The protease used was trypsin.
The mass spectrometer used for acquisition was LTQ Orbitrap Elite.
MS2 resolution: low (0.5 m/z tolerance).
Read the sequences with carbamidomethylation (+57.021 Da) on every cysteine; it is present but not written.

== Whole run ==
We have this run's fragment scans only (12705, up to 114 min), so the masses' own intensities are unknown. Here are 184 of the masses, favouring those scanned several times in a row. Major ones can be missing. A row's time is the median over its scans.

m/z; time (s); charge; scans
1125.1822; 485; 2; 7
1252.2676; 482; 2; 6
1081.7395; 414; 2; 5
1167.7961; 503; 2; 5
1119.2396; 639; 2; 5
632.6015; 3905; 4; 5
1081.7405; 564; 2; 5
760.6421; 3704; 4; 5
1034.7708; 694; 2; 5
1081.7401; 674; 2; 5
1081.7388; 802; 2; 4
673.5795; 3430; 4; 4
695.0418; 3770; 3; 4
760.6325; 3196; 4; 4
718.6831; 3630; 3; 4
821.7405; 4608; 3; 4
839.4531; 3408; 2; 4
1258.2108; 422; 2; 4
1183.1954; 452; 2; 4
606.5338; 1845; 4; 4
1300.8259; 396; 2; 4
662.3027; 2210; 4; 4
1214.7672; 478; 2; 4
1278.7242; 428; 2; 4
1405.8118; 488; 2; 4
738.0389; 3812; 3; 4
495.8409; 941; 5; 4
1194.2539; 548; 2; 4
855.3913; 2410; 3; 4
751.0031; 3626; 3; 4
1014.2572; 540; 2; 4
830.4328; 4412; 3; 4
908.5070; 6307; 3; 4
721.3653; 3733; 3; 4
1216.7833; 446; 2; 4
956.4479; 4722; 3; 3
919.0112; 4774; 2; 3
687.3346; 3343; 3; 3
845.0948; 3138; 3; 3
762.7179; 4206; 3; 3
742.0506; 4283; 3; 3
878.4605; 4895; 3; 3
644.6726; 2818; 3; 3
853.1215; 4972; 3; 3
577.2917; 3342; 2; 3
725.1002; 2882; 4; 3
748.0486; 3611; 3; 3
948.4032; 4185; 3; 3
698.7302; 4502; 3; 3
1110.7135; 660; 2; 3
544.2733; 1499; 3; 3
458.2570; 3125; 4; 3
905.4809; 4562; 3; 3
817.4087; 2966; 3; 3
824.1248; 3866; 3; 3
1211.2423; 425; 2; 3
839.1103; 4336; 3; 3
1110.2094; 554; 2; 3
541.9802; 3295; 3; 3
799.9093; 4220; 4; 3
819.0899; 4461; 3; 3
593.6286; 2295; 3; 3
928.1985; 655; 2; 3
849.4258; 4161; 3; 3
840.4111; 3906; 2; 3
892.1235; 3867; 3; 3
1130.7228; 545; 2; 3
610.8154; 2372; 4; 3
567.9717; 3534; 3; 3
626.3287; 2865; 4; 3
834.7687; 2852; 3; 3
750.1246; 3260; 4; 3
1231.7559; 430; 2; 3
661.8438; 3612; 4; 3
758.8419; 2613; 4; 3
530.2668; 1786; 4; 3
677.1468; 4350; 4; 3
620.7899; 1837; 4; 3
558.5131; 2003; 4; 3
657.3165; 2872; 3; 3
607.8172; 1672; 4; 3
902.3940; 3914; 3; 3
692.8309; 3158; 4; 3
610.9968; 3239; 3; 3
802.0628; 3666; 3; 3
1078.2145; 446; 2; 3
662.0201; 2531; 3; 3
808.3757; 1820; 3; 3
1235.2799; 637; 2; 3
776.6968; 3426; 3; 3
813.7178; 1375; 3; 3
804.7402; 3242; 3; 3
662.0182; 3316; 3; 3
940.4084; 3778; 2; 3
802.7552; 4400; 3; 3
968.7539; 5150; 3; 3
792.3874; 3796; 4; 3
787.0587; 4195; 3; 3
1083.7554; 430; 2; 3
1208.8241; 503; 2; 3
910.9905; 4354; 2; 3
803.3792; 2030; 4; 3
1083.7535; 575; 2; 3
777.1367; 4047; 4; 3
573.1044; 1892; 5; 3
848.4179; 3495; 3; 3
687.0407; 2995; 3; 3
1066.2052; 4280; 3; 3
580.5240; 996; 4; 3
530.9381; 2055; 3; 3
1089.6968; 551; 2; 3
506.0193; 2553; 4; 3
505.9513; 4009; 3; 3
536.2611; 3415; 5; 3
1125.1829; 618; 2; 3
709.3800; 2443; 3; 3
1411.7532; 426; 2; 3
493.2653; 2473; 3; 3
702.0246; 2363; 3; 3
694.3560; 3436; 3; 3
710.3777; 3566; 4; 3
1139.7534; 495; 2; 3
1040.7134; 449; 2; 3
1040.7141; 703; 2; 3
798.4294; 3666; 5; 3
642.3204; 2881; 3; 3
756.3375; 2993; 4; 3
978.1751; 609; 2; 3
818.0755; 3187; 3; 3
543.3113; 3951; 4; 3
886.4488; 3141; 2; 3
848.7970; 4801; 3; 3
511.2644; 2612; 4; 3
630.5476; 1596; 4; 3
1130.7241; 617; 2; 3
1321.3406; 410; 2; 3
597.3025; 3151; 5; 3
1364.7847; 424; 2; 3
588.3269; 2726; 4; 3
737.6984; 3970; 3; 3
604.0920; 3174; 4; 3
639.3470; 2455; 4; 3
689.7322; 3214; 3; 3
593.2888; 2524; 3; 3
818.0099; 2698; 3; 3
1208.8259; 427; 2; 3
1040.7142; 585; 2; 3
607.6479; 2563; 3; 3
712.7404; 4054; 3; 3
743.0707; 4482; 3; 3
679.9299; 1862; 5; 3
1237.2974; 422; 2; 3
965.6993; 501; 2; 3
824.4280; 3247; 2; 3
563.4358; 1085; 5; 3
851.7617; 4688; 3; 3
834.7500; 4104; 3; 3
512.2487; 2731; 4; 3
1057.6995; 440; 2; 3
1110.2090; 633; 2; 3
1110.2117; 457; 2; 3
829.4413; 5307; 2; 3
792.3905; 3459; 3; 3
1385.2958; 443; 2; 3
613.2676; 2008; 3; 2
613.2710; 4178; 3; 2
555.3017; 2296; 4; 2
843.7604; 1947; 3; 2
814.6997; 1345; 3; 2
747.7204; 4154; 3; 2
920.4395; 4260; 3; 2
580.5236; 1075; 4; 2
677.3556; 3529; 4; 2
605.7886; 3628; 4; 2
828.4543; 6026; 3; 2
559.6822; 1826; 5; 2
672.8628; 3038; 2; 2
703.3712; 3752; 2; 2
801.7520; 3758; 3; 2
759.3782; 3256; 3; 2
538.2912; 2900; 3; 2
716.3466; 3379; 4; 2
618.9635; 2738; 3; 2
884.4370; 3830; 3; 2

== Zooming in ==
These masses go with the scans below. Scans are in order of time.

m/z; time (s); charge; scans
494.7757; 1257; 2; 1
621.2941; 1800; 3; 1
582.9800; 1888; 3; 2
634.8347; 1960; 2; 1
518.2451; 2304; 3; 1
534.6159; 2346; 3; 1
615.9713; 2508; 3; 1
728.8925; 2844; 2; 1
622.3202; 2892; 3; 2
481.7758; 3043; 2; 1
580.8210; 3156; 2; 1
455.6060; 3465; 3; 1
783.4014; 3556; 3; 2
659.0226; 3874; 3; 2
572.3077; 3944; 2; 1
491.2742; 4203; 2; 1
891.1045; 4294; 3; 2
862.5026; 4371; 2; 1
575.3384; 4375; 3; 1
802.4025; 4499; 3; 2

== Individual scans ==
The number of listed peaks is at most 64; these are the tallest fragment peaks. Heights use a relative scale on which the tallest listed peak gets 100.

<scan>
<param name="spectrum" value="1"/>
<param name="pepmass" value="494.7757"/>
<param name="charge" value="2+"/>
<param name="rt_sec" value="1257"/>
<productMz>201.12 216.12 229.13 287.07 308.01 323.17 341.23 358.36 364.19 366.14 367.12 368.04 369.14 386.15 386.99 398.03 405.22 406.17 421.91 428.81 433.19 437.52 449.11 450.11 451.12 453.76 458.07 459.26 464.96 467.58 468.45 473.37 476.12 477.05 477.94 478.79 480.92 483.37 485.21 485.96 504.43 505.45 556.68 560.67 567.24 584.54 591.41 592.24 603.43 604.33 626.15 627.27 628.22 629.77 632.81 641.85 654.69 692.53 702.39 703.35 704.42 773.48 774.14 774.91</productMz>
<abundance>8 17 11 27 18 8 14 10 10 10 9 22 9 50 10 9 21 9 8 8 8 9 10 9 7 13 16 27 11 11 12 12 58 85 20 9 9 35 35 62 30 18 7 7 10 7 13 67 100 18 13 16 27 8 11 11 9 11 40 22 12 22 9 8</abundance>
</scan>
Call: TNAVVVETR (99%)
Peaks accounted for:
603.43: y5
485.96: precursor-H2O^2+
386.15: b4
702.39: y6
485.21: b5
504.43: y4
287.07: b3
773.48: y7
703.35: y6 isotope
405.22: y3
604.33: y5 isotope
216.12: b2
386.99: b4 isotope
567.24: b6-NH3
584.54: b6

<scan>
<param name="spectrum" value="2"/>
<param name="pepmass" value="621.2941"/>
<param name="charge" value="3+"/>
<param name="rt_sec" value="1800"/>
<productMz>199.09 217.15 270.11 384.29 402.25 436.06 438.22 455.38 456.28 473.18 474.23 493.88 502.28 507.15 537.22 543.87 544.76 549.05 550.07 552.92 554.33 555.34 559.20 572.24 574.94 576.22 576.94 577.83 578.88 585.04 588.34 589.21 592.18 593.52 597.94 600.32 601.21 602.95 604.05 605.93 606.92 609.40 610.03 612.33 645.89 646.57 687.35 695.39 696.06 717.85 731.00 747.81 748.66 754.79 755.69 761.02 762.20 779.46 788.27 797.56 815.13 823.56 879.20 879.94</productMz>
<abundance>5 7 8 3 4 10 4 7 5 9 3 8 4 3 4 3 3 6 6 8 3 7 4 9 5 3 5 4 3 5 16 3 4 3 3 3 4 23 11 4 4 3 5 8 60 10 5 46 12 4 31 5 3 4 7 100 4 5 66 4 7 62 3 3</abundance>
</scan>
Call: DTANAVDATQDAGRSVDR (99%)
Peaks accounted for:
788.27: y15^2+
823.56: y16^2+
645.89: y12^2+
695.39: y13^2+
731.00: y14^2+
588.34: y11^2+
572.24: b6
473.18: b5
552.92: y10^2+
270.11: b3-H2O
217.15: b2
687.35: b7
199.09: b2-H2O
402.25: b4
502.28: y9^2+
474.23: b5 isotope

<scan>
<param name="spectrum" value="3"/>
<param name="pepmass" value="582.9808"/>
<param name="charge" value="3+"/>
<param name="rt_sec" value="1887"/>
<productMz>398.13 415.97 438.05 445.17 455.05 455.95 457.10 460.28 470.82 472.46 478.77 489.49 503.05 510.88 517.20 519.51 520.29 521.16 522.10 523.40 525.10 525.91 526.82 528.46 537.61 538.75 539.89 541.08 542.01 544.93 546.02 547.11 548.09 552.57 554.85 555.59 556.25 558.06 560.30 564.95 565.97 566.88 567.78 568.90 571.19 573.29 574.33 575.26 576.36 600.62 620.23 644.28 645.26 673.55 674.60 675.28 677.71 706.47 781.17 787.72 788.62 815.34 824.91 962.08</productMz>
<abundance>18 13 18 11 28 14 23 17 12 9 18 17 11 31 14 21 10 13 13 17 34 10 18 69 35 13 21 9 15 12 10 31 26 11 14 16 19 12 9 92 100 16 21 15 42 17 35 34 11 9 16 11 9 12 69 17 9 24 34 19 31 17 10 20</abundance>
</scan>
Call: VSISKENTTIVDGAGQK (99%)
Peaks accounted for:
674.60: y7
537.61: b10^2+
781.17: y15^2+
787.72: y8
460.28: y5
552.57: y11^2+
445.17: y9^2+
824.91: y16^2+

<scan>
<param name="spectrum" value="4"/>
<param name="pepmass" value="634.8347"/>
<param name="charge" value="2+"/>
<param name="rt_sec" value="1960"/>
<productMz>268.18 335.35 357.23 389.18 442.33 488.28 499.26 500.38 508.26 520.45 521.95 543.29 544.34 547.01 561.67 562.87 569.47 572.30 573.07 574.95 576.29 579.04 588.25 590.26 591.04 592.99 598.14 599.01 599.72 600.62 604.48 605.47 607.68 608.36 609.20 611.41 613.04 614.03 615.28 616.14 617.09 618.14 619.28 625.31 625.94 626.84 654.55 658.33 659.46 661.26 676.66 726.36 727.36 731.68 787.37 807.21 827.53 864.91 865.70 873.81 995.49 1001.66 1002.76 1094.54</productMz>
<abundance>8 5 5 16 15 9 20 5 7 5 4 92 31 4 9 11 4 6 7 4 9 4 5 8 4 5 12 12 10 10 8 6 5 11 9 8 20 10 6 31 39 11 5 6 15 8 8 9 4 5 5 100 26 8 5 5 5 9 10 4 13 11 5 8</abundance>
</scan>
Call: (pyro)-QRTLEDTPAVR (99%)
Peaks accounted for:
726.36: b6
543.29: y5
544.34: y5 isotope
727.36: b6 isotope
625.94: precursor-H2O^2+
442.33: y4
995.49: b9
1001.66: y9
658.33: y6
611.41: b5
1094.54: b10
268.18: b2
1002.76: y9 isotope
787.37: y7
827.53: b7
659.46: y6 isotope

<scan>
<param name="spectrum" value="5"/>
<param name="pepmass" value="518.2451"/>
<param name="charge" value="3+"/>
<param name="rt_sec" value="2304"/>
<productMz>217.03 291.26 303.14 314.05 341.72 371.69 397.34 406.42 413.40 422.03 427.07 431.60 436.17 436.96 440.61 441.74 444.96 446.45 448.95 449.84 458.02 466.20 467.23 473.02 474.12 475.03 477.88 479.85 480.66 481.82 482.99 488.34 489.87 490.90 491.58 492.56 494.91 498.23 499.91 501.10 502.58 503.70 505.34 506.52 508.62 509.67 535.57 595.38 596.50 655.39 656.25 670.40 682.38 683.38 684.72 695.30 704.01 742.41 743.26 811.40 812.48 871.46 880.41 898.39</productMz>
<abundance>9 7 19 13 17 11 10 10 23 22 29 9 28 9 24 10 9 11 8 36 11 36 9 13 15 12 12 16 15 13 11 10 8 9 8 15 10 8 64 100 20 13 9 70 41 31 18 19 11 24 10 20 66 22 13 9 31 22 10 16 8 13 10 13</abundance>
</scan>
Call: SKEYFSESEYGVK (99%)
Peaks accounted for:
682.38: y6
466.20: y4
449.84: y8^2+
704.01: b12^2+
436.17: b7^2+
655.39: b5
683.38: y6 isotope
742.41: b6
303.14: y3
595.38: y5
341.72: y6^2+
479.85: b8^2+
811.40: y7
871.46: b7
898.39: y8
371.69: b6^2+
743.26: b6 isotope
656.25: b5 isotope
406.42: y7^2+
467.23: y4 isotope
812.48: y7 isotope

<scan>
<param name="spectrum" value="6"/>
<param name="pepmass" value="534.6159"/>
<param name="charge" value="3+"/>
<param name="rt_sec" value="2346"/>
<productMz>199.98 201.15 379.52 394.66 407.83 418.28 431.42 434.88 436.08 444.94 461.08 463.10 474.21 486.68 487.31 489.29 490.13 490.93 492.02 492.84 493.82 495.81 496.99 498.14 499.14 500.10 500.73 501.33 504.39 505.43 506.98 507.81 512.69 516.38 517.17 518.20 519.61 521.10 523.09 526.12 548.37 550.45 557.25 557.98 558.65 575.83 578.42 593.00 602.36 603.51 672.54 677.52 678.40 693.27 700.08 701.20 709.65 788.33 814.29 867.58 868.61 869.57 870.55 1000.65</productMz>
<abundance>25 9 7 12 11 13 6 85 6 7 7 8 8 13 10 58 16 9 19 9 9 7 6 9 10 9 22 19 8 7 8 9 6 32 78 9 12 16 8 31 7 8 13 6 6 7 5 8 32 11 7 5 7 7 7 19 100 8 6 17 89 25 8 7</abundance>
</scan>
Call: AISREQEWIASSPK (90%)
Peaks accounted for:
709.65: y12^2+
489.29: y5
602.36: y6
500.73: b8^2+
490.13: y5 isotope
418.28: y4
557.25: b5 or b9^2+
394.66: y7^2+
603.51: y6 isotope
407.83: b7^2+
523.09: y9^2+
593.00: b10^2+
788.33: y7
1000.65: b8
548.37: b9-H2O^2+
814.29: b7

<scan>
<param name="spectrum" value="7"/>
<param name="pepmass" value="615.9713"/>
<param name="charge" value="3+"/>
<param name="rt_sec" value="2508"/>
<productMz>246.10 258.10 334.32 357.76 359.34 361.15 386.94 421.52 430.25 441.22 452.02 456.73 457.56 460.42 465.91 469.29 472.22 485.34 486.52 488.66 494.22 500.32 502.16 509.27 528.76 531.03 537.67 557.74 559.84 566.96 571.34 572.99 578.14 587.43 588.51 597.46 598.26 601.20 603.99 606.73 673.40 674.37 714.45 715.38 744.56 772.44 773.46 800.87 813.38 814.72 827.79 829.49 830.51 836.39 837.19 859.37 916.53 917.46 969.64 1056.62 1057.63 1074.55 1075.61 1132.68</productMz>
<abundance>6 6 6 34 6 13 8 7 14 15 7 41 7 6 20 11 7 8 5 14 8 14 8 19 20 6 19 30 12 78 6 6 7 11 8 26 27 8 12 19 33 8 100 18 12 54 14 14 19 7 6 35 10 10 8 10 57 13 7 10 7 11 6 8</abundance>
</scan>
Call: NRDSSLVSASDPEELAR (99%)
Peaks accounted for:
714.45: y6
566.96: b11^2+
916.53: y8
772.44: b7
456.73: b9-H2O^2+
829.49: y7
357.76: y6^2+
673.40: b6
557.74: b11-H2O^2+
465.91: b9^2+
509.27: b10^2+
537.67: y10^2+
715.38: y6 isotope
500.32: b10-H2O^2+
773.46: b7 isotope
430.25: b8^2+
800.87: b15^2+
917.46: y8 isotope
744.56: b14^2+
587.43: y11^2+
1074.55: y10
836.39: b16^2+
859.37: b8
830.51: y7 isotope
1132.68: b11
485.34: y9-H2O^2+
674.37: b6 isotope
494.22: y9^2+
386.94: b7^2+
246.10: y2
1075.61: y10 isotope
359.34: y3

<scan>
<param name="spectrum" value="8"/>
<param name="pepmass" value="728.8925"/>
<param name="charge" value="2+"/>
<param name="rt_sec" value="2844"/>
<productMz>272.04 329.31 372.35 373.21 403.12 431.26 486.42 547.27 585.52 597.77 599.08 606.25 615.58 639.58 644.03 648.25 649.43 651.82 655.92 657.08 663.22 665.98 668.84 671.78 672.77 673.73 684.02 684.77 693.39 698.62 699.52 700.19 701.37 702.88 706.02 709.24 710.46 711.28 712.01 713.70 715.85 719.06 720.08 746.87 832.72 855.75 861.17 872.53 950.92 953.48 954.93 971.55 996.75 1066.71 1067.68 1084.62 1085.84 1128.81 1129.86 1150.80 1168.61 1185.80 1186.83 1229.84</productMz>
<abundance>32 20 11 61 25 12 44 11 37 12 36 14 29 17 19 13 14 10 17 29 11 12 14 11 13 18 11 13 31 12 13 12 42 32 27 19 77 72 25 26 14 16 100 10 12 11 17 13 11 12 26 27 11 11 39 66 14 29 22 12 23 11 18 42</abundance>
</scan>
Call: NLTNSNDIVLTPR (99%)
Peaks accounted for:
720.08: precursor-H2O^2+
1084.62: b10
373.21: y3
486.42: y4
1229.84: y11
585.52: y5
272.04: y2
1128.81: y10
615.58: y11^2+
971.55: b9
1168.61: b11-NH3
1129.86: y10 isotope
329.31: b3
872.53: b8
698.62: y6
953.48: b9-H2O
1066.71: b10-H2O
1185.80: b11

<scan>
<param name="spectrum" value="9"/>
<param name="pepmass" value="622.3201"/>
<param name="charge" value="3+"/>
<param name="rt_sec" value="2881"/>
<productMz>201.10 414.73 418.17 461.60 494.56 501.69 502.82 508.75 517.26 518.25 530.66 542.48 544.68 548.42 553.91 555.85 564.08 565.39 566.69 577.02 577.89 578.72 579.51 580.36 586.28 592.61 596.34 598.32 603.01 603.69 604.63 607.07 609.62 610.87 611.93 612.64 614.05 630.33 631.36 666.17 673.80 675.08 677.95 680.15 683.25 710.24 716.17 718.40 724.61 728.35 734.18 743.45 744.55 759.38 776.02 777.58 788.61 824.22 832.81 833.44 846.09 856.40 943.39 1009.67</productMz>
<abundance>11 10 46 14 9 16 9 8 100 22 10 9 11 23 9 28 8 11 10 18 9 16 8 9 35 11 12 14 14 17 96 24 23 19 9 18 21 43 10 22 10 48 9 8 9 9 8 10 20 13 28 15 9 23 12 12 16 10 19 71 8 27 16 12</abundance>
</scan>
Call: SLNDGQKISYEIVQDR (99%)
Peaks accounted for:
517.26: y4
675.08: b12^2+
418.17: y3
630.33: y5
856.40: b8
759.38: y6
518.25: y4 isotope
724.61: b13^2+
832.81: y14^2+
788.61: b14^2+
943.39: b9
776.02: y13^2+
201.10: b2
631.36: y5 isotope
718.40: y12^2+
553.91: b10^2+
846.09: b15^2+

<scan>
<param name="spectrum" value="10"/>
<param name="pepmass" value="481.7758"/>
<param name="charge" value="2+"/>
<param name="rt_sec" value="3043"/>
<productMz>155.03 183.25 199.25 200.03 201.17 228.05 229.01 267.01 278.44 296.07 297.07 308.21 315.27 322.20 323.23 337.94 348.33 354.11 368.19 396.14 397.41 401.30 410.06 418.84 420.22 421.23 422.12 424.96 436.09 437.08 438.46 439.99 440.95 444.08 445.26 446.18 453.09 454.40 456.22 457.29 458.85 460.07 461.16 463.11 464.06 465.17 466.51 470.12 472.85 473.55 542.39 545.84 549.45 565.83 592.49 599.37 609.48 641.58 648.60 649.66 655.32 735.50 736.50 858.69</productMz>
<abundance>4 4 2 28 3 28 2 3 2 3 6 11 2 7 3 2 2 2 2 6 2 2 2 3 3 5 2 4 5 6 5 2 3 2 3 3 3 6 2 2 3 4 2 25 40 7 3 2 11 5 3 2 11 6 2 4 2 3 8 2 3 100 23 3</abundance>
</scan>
Call: NISVQVFR (99%)
Peaks accounted for:
735.50: y6
228.05: b2
200.03: a2
736.50: y6 isotope
549.45: y4
472.85: precursor-H2O^2+
322.20: y2
297.07: b3-H2O
421.23: y3
641.58: b6
542.39: b5
422.12: y3 isotope

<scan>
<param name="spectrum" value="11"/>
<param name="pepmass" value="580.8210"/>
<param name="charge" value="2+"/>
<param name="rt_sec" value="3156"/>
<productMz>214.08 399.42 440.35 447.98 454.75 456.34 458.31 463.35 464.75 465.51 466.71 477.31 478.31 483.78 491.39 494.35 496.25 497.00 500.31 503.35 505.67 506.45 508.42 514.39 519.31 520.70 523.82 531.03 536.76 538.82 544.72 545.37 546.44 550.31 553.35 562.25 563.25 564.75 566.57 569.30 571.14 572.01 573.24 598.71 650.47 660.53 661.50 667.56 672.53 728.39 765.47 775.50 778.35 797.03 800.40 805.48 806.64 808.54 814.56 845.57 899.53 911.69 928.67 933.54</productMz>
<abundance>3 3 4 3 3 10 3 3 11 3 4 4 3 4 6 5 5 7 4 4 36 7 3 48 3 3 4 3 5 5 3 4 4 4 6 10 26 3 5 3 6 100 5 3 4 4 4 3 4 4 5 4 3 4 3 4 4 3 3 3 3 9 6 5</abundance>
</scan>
Call: QVKPLTFNVD (85%); alternatively none of these (15%)
Peaks accounted for:
572.01: precursor-H2O^2+
514.39: b9^2+
464.75: b8^2+
911.69: b8-NH3
928.67: b8
933.54: y8
494.35: y4
566.57: b5
805.48: y7
477.31: y4-NH3
650.47: b6-NH3
667.56: b6
814.56: b7

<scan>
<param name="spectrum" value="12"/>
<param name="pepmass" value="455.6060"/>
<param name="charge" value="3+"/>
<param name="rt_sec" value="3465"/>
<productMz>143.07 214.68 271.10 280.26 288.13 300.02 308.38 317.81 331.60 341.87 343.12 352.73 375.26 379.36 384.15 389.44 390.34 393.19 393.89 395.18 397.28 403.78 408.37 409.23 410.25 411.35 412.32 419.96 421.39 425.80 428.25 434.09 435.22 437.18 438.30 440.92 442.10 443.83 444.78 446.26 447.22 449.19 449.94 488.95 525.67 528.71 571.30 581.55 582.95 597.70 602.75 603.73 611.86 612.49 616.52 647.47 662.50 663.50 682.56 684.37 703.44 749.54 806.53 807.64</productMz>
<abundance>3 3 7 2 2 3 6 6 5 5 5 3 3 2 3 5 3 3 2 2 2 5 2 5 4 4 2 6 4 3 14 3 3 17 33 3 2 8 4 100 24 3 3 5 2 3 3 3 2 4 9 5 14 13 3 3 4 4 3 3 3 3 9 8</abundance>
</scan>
Call: AAGLHVLSGIGTLR (99%)
Peaks accounted for:
446.26: y4
447.22: y4 isotope
428.25: y4-H2O
611.86: y12^2+
806.53: b9
662.50: b7
749.54: b8
143.07: b2
616.52: y6
703.44: y7

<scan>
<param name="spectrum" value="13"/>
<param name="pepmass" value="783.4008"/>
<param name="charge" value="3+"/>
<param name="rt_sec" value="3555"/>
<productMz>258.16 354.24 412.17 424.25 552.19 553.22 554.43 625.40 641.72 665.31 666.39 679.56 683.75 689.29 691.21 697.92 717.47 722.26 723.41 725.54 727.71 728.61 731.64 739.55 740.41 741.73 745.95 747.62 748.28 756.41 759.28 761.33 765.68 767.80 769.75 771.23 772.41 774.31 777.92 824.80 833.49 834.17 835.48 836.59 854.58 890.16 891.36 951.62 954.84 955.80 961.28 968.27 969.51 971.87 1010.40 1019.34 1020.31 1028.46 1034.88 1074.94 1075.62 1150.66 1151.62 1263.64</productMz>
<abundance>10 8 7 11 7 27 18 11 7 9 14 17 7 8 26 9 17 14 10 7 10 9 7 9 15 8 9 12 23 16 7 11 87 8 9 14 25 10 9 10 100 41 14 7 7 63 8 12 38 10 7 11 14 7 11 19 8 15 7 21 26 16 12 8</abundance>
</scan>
Call: QALQEIGIDAELVNNDAAAHQK (99%)
Peaks accounted for:
833.49: y16^2+
890.16: y17^2+
954.84: y18^2+
553.22: b5-NH3
691.21: y13^2+ or b13^2+
748.28: y14^2+ or b14^2+
1074.94: y20^2+
679.56: y19^3+
740.41: y7 or b7
666.39: b6-NH3
722.26: b7-H2O or y7-H2O
835.48: b8-H2O
625.40: y6
424.25: b4-NH3
258.16: y2-NH3
665.31: b6-H2O
1263.64: b12-H2O
836.59: b8-H2O isotope
854.58: y8
412.17: y3
552.19: b5-H2O
641.72: b12^2+

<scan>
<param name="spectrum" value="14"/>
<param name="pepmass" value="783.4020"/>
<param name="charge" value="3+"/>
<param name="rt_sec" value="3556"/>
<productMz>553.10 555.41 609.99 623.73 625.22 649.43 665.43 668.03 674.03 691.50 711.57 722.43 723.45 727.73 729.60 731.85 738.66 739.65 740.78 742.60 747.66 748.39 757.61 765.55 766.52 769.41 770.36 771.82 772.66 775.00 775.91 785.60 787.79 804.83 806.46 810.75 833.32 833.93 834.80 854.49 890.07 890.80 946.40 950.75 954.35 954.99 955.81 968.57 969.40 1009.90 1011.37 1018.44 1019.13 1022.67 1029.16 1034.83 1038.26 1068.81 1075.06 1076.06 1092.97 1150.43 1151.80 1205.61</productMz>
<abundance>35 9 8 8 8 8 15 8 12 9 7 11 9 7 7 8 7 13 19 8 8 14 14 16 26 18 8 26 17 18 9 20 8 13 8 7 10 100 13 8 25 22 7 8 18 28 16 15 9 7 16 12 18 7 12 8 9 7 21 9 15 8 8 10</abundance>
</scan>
Call: QALQEIGIDAELVNNDAAAHQK (90%)
Peaks accounted for:
890.07: y17^2+
968.57: y9 or b9
748.39: b14^2+ or y14^2+
950.75: b9-H2O or y9-H2O
854.49: y8
1151.80: b11-NH3
1022.67: b10-NH3

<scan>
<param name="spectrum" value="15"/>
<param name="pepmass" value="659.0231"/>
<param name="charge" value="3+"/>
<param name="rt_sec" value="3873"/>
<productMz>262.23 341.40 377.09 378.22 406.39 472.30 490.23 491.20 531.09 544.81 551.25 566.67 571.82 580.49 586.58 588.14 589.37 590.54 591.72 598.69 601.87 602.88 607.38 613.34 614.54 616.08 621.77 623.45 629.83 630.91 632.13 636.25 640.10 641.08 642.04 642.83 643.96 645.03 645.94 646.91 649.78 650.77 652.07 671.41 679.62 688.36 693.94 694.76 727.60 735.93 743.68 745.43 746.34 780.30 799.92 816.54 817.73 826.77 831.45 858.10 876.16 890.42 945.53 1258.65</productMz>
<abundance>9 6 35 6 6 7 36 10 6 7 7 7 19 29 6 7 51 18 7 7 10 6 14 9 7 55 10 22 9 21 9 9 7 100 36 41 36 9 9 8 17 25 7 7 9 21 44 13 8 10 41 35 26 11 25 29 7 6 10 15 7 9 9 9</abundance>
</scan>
Call: KPYTEGLGLAEAGVVLDSR (99%)
Peaks accounted for:
616.08: b12^2+
589.37: y5
693.94: b14^2+
743.68: y15^2+ or b15^2+
490.23: y4 or b4
377.09: y3
745.43: y7
580.49: b11^2+
816.54: y8
799.92: b16^2+
650.77: y13^2+
688.36: y6
590.54: y5 isotope
945.53: y9
262.23: y2
817.73: y8 isotope
671.41: y6-NH3
378.22: y3 isotope

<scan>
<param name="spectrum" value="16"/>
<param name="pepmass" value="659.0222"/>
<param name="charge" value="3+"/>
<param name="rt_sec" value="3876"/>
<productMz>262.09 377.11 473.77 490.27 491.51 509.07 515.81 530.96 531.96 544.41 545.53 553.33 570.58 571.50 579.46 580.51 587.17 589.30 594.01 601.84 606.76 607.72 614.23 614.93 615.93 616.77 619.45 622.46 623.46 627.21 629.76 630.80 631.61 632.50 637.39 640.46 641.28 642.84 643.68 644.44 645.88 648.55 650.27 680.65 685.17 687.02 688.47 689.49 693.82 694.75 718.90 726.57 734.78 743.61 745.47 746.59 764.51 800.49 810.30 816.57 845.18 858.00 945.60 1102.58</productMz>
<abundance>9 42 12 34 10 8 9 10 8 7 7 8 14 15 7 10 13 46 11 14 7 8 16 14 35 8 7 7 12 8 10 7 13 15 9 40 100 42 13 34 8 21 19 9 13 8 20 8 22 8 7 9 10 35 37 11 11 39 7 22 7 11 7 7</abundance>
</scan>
The same precursor as scan 15 and at about the same time. Recurring here: scan 15's y2, y3, y5, y6, y7, y8, y9 and y13^2+.
Call: KPYTEGLGLAEAGVVLDSR (99%)
Peaks accounted for:
589.30: y5
377.11: y3
745.47: y7
743.61: b15^2+ or y15^2+
615.93: b12^2+
490.27: y4 or b4
644.44: b13^2+
816.57: y8
693.82: b14^2+
688.47: y6
650.27: y13^2+
571.50: b11-H2O^2+
594.01: y12^2+
746.59: y7 isotope
580.51: b11^2+
262.09: y2
515.81: b10^2+
509.07: y10^2+
689.49: y6 isotope
619.45: b5
606.76: b12-H2O^2+
945.60: y9

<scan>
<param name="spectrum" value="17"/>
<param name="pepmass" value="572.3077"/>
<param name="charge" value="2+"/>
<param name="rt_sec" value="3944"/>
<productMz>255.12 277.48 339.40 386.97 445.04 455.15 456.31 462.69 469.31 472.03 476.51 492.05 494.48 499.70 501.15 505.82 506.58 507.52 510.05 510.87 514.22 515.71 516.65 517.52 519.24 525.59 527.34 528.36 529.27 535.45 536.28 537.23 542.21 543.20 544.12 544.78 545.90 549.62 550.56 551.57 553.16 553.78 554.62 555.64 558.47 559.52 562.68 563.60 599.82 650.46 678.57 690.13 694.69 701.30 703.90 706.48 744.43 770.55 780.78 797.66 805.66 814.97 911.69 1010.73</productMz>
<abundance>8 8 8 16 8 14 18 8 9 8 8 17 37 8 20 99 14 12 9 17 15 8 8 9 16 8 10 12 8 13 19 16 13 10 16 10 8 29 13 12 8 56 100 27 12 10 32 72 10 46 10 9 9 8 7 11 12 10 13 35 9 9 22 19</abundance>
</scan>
Relative to scan 11, this peptide measures about 17.03 Da lighter. The peaks in common include that scan's y4 and y7. Moved by the same mass, divided by the ion's charge: that scan's b5 to 549.62, b6 to 650.46, b7 to 797.66, b8 to 911.69, b9^2+ to 505.82.
Call: (pyro)-QVKPLTFNVD (70%); alternatively none of these (30%)
Peaks accounted for:
505.82: b9^2+
563.60: precursor-H2O^2+
650.46: b6
494.48: y4
797.66: b7
549.62: b5
911.69: b8
1010.73: b9
550.56: b5 isotope
805.66: y7
476.51: y4-H2O
339.40: b3

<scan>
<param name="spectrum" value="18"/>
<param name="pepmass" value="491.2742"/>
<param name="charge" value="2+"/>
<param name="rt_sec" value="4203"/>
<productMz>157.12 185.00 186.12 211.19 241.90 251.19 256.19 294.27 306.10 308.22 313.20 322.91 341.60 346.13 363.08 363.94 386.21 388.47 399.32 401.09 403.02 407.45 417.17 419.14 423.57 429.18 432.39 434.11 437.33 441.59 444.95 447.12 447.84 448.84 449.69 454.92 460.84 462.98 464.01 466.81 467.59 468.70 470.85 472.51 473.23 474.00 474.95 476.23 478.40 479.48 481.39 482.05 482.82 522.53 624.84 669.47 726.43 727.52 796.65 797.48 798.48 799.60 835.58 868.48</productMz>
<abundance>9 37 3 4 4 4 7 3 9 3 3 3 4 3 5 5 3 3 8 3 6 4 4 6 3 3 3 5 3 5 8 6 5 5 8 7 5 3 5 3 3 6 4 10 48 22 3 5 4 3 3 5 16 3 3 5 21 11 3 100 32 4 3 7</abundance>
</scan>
Call: LAAGFDLFK (98%)
Peaks accounted for:
797.48: y7
185.00: b2
798.48: y7 isotope
726.43: y6
727.52: y6 isotope
157.12: a2
399.32: y7^2+
256.19: b3
868.48: y8
669.47: y5
835.58: b8
294.27: y2
313.20: b4

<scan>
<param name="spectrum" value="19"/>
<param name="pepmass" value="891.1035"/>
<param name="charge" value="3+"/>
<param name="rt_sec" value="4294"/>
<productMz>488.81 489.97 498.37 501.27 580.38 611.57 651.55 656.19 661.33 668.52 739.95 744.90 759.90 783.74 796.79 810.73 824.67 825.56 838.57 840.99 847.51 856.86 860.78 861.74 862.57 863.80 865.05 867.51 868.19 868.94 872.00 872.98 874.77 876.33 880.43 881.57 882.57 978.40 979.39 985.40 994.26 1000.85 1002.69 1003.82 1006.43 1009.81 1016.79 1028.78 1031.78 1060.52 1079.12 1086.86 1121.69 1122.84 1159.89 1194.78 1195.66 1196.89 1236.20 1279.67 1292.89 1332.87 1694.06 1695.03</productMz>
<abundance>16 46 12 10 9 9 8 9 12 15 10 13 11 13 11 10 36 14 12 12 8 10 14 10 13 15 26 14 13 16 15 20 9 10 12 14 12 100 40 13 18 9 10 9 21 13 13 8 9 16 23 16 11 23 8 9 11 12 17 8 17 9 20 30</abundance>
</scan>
Call: GAAVGAAIGGVGGALIGNASEPGYCYYR (99%)
Peaks accounted for:
978.40: y7
489.97: y7^2+
979.39: y7 isotope
824.67: b11
1122.84: b15
1006.43: b24^2+
1694.06: b21
1292.89: b17
668.52: b9
881.57: y6
825.56: b11 isotope
867.51: y15^2+
1009.81: b14
838.57: b21-H2O^2+
498.37: b7
661.33: y4
1002.69: y19^2+
1194.78: y9
611.57: b8

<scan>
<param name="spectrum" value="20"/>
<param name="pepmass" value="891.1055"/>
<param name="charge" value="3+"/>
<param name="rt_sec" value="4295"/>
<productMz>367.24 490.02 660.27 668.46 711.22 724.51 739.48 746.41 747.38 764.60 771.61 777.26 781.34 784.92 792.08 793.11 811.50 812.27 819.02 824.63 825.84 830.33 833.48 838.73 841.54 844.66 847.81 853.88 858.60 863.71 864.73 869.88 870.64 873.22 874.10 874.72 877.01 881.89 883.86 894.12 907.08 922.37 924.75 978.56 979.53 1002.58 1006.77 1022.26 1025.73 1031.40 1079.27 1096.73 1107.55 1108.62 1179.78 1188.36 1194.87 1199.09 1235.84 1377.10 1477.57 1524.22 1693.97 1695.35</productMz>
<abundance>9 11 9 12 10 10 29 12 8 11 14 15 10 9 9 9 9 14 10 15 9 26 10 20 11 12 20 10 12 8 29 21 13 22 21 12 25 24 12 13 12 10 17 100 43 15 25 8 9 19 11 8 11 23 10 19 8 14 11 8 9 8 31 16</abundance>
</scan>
Same precursor as scan 19 and at about the same time. Recurring here: scan 19's b9, b21, y7, y7^2+, y9 and y19^2+.
Call: GAAVGAAIGGVGGALIGNASEPGYCYYR (90%)
Peaks accounted for:
978.56: y7
979.53: y7 isotope
1693.97: b21
739.48: b19^2+
847.81: b21^2+
838.73: b21-H2O^2+
1031.40: y20^2+
924.75: y17^2+ or b23^2+
1002.58: y19^2+
824.63: b11 or y5
668.46: b9
1107.55: y8
1235.84: b16
490.02: y7^2+
1194.87: y9
863.71: b12-H2O

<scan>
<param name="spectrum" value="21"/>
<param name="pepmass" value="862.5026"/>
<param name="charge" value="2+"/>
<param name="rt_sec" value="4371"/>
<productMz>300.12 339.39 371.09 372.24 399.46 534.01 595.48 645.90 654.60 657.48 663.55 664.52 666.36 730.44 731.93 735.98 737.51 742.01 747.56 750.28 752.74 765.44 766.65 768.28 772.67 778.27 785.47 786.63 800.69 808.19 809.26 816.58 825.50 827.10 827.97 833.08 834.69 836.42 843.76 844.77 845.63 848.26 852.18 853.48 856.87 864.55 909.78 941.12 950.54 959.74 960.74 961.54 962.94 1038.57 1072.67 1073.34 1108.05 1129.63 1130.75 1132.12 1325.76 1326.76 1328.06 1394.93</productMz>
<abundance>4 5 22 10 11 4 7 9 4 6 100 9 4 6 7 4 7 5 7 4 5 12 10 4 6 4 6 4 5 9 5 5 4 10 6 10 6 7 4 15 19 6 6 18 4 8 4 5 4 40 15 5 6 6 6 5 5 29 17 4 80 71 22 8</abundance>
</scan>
Call: LEGVPVGISSGAALAAAIK (90%)
Peaks accounted for:
663.55: y15^2+
1325.76: y15
1326.76: y15 isotope
959.74: y11
1129.63: y13
371.09: a4
853.48: precursor-H2O^2+
1130.75: y13 isotope
960.74: y11 isotope
765.44: b8
595.48: b6
747.56: b8-H2O
737.51: a8
785.47: y9
1072.67: y12
657.48: y7
300.12: b3
786.63: y9 isotope

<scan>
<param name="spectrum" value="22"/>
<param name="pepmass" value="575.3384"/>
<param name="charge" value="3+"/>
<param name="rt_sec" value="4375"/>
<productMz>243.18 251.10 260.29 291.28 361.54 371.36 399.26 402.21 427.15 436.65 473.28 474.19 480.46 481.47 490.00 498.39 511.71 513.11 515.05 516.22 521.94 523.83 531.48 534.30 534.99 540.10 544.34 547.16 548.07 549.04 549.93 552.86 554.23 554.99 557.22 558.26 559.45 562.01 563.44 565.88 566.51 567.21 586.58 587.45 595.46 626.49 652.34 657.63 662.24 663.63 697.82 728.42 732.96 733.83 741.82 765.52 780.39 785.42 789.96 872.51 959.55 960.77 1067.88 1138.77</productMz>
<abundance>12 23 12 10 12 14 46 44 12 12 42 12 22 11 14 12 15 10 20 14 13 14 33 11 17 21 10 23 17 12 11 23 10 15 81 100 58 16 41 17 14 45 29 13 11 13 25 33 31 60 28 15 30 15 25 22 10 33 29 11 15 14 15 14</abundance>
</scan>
The same neutral mass as scan 21, at another charge and at about the same time. The peaks in common include scan 21's b6, b8, y7, y9, y11 and y15^2+.
Call: LEGVPVGISSGAALAAAIK (99%)
Peaks accounted for:
663.63: y15^2+
399.26: b4
402.21: y4
473.28: y5
785.42: y9
657.63: y7
662.24: b15^2+
732.96: b17^2+
586.58: y6
741.82: y17^2+
652.34: b7
480.46: y11^2+
765.52: b8
728.42: y8
959.55: y11
490.00: b11-H2O^2+
1138.77: b13
587.45: y6 isotope
626.49: b14^2+
474.19: y5 isotope
243.18: b2
436.65: y10^2+
260.29: y2
872.51: y10
595.46: b6
534.30: b12^2+

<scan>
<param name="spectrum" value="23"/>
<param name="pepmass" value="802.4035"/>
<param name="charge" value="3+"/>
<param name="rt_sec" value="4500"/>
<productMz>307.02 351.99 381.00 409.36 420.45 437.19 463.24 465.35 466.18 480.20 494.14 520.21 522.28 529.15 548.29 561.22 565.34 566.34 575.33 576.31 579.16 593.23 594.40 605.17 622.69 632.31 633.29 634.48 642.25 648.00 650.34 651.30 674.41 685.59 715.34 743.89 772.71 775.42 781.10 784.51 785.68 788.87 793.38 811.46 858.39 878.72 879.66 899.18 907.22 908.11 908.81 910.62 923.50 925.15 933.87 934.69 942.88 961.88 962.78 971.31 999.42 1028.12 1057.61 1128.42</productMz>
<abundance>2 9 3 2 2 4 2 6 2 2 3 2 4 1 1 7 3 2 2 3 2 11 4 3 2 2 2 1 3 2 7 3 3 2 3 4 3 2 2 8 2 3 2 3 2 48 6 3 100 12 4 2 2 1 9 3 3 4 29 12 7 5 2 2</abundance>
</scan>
Call: FGFIQPDNGGTDVFVHISAVER (99%)
Peaks accounted for:
907.22: y17^2+
962.78: y18-NH3^2+
971.31: y18^2+
593.23: b5
351.99: b3
561.22: y5
465.35: b4
594.40: b5 isotope
743.89: y14^2+
715.34: y13^2+
811.46: y7
674.41: y6
576.31: b5-NH3
910.62: y8
466.18: b4 isotope

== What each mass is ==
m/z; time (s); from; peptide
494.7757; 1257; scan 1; TNAVVVETR
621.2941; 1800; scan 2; DTANAVDATQDAGRSVDR
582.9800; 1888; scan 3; VSISKENTTIVDGAGQK
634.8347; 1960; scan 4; (pyro)-QRTLEDTPAVR
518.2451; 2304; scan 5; SKEYFSESEYGVK
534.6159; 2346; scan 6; AISREQEWIASSPK
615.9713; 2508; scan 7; NRDSSLVSASDPEELAR
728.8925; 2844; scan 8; NLTNSNDIVLTPR
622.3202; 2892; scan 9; SLNDGQKISYEIVQDR
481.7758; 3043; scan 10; NISVQVFR
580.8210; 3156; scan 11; QVKPLTFNVD
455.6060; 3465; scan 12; AAGLHVLSGIGTLR
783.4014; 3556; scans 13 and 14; QALQEIGIDAELVNNDAAAHQK
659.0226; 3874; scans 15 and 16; KPYTEGLGLAEAGVVLDSR
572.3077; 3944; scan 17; (pyro)-QVKPLTFNVD (uncertain)
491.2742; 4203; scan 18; LAAGFDLFK
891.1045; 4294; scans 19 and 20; GAAVGAAIGGVGGALIGNASEPGYCYYR
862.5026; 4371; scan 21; LEGVPVGISSGAALAAAIK
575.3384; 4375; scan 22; LEGVPVGISSGAALAAAIK
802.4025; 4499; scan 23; FGFIQPDNGGTDVFVHISAVER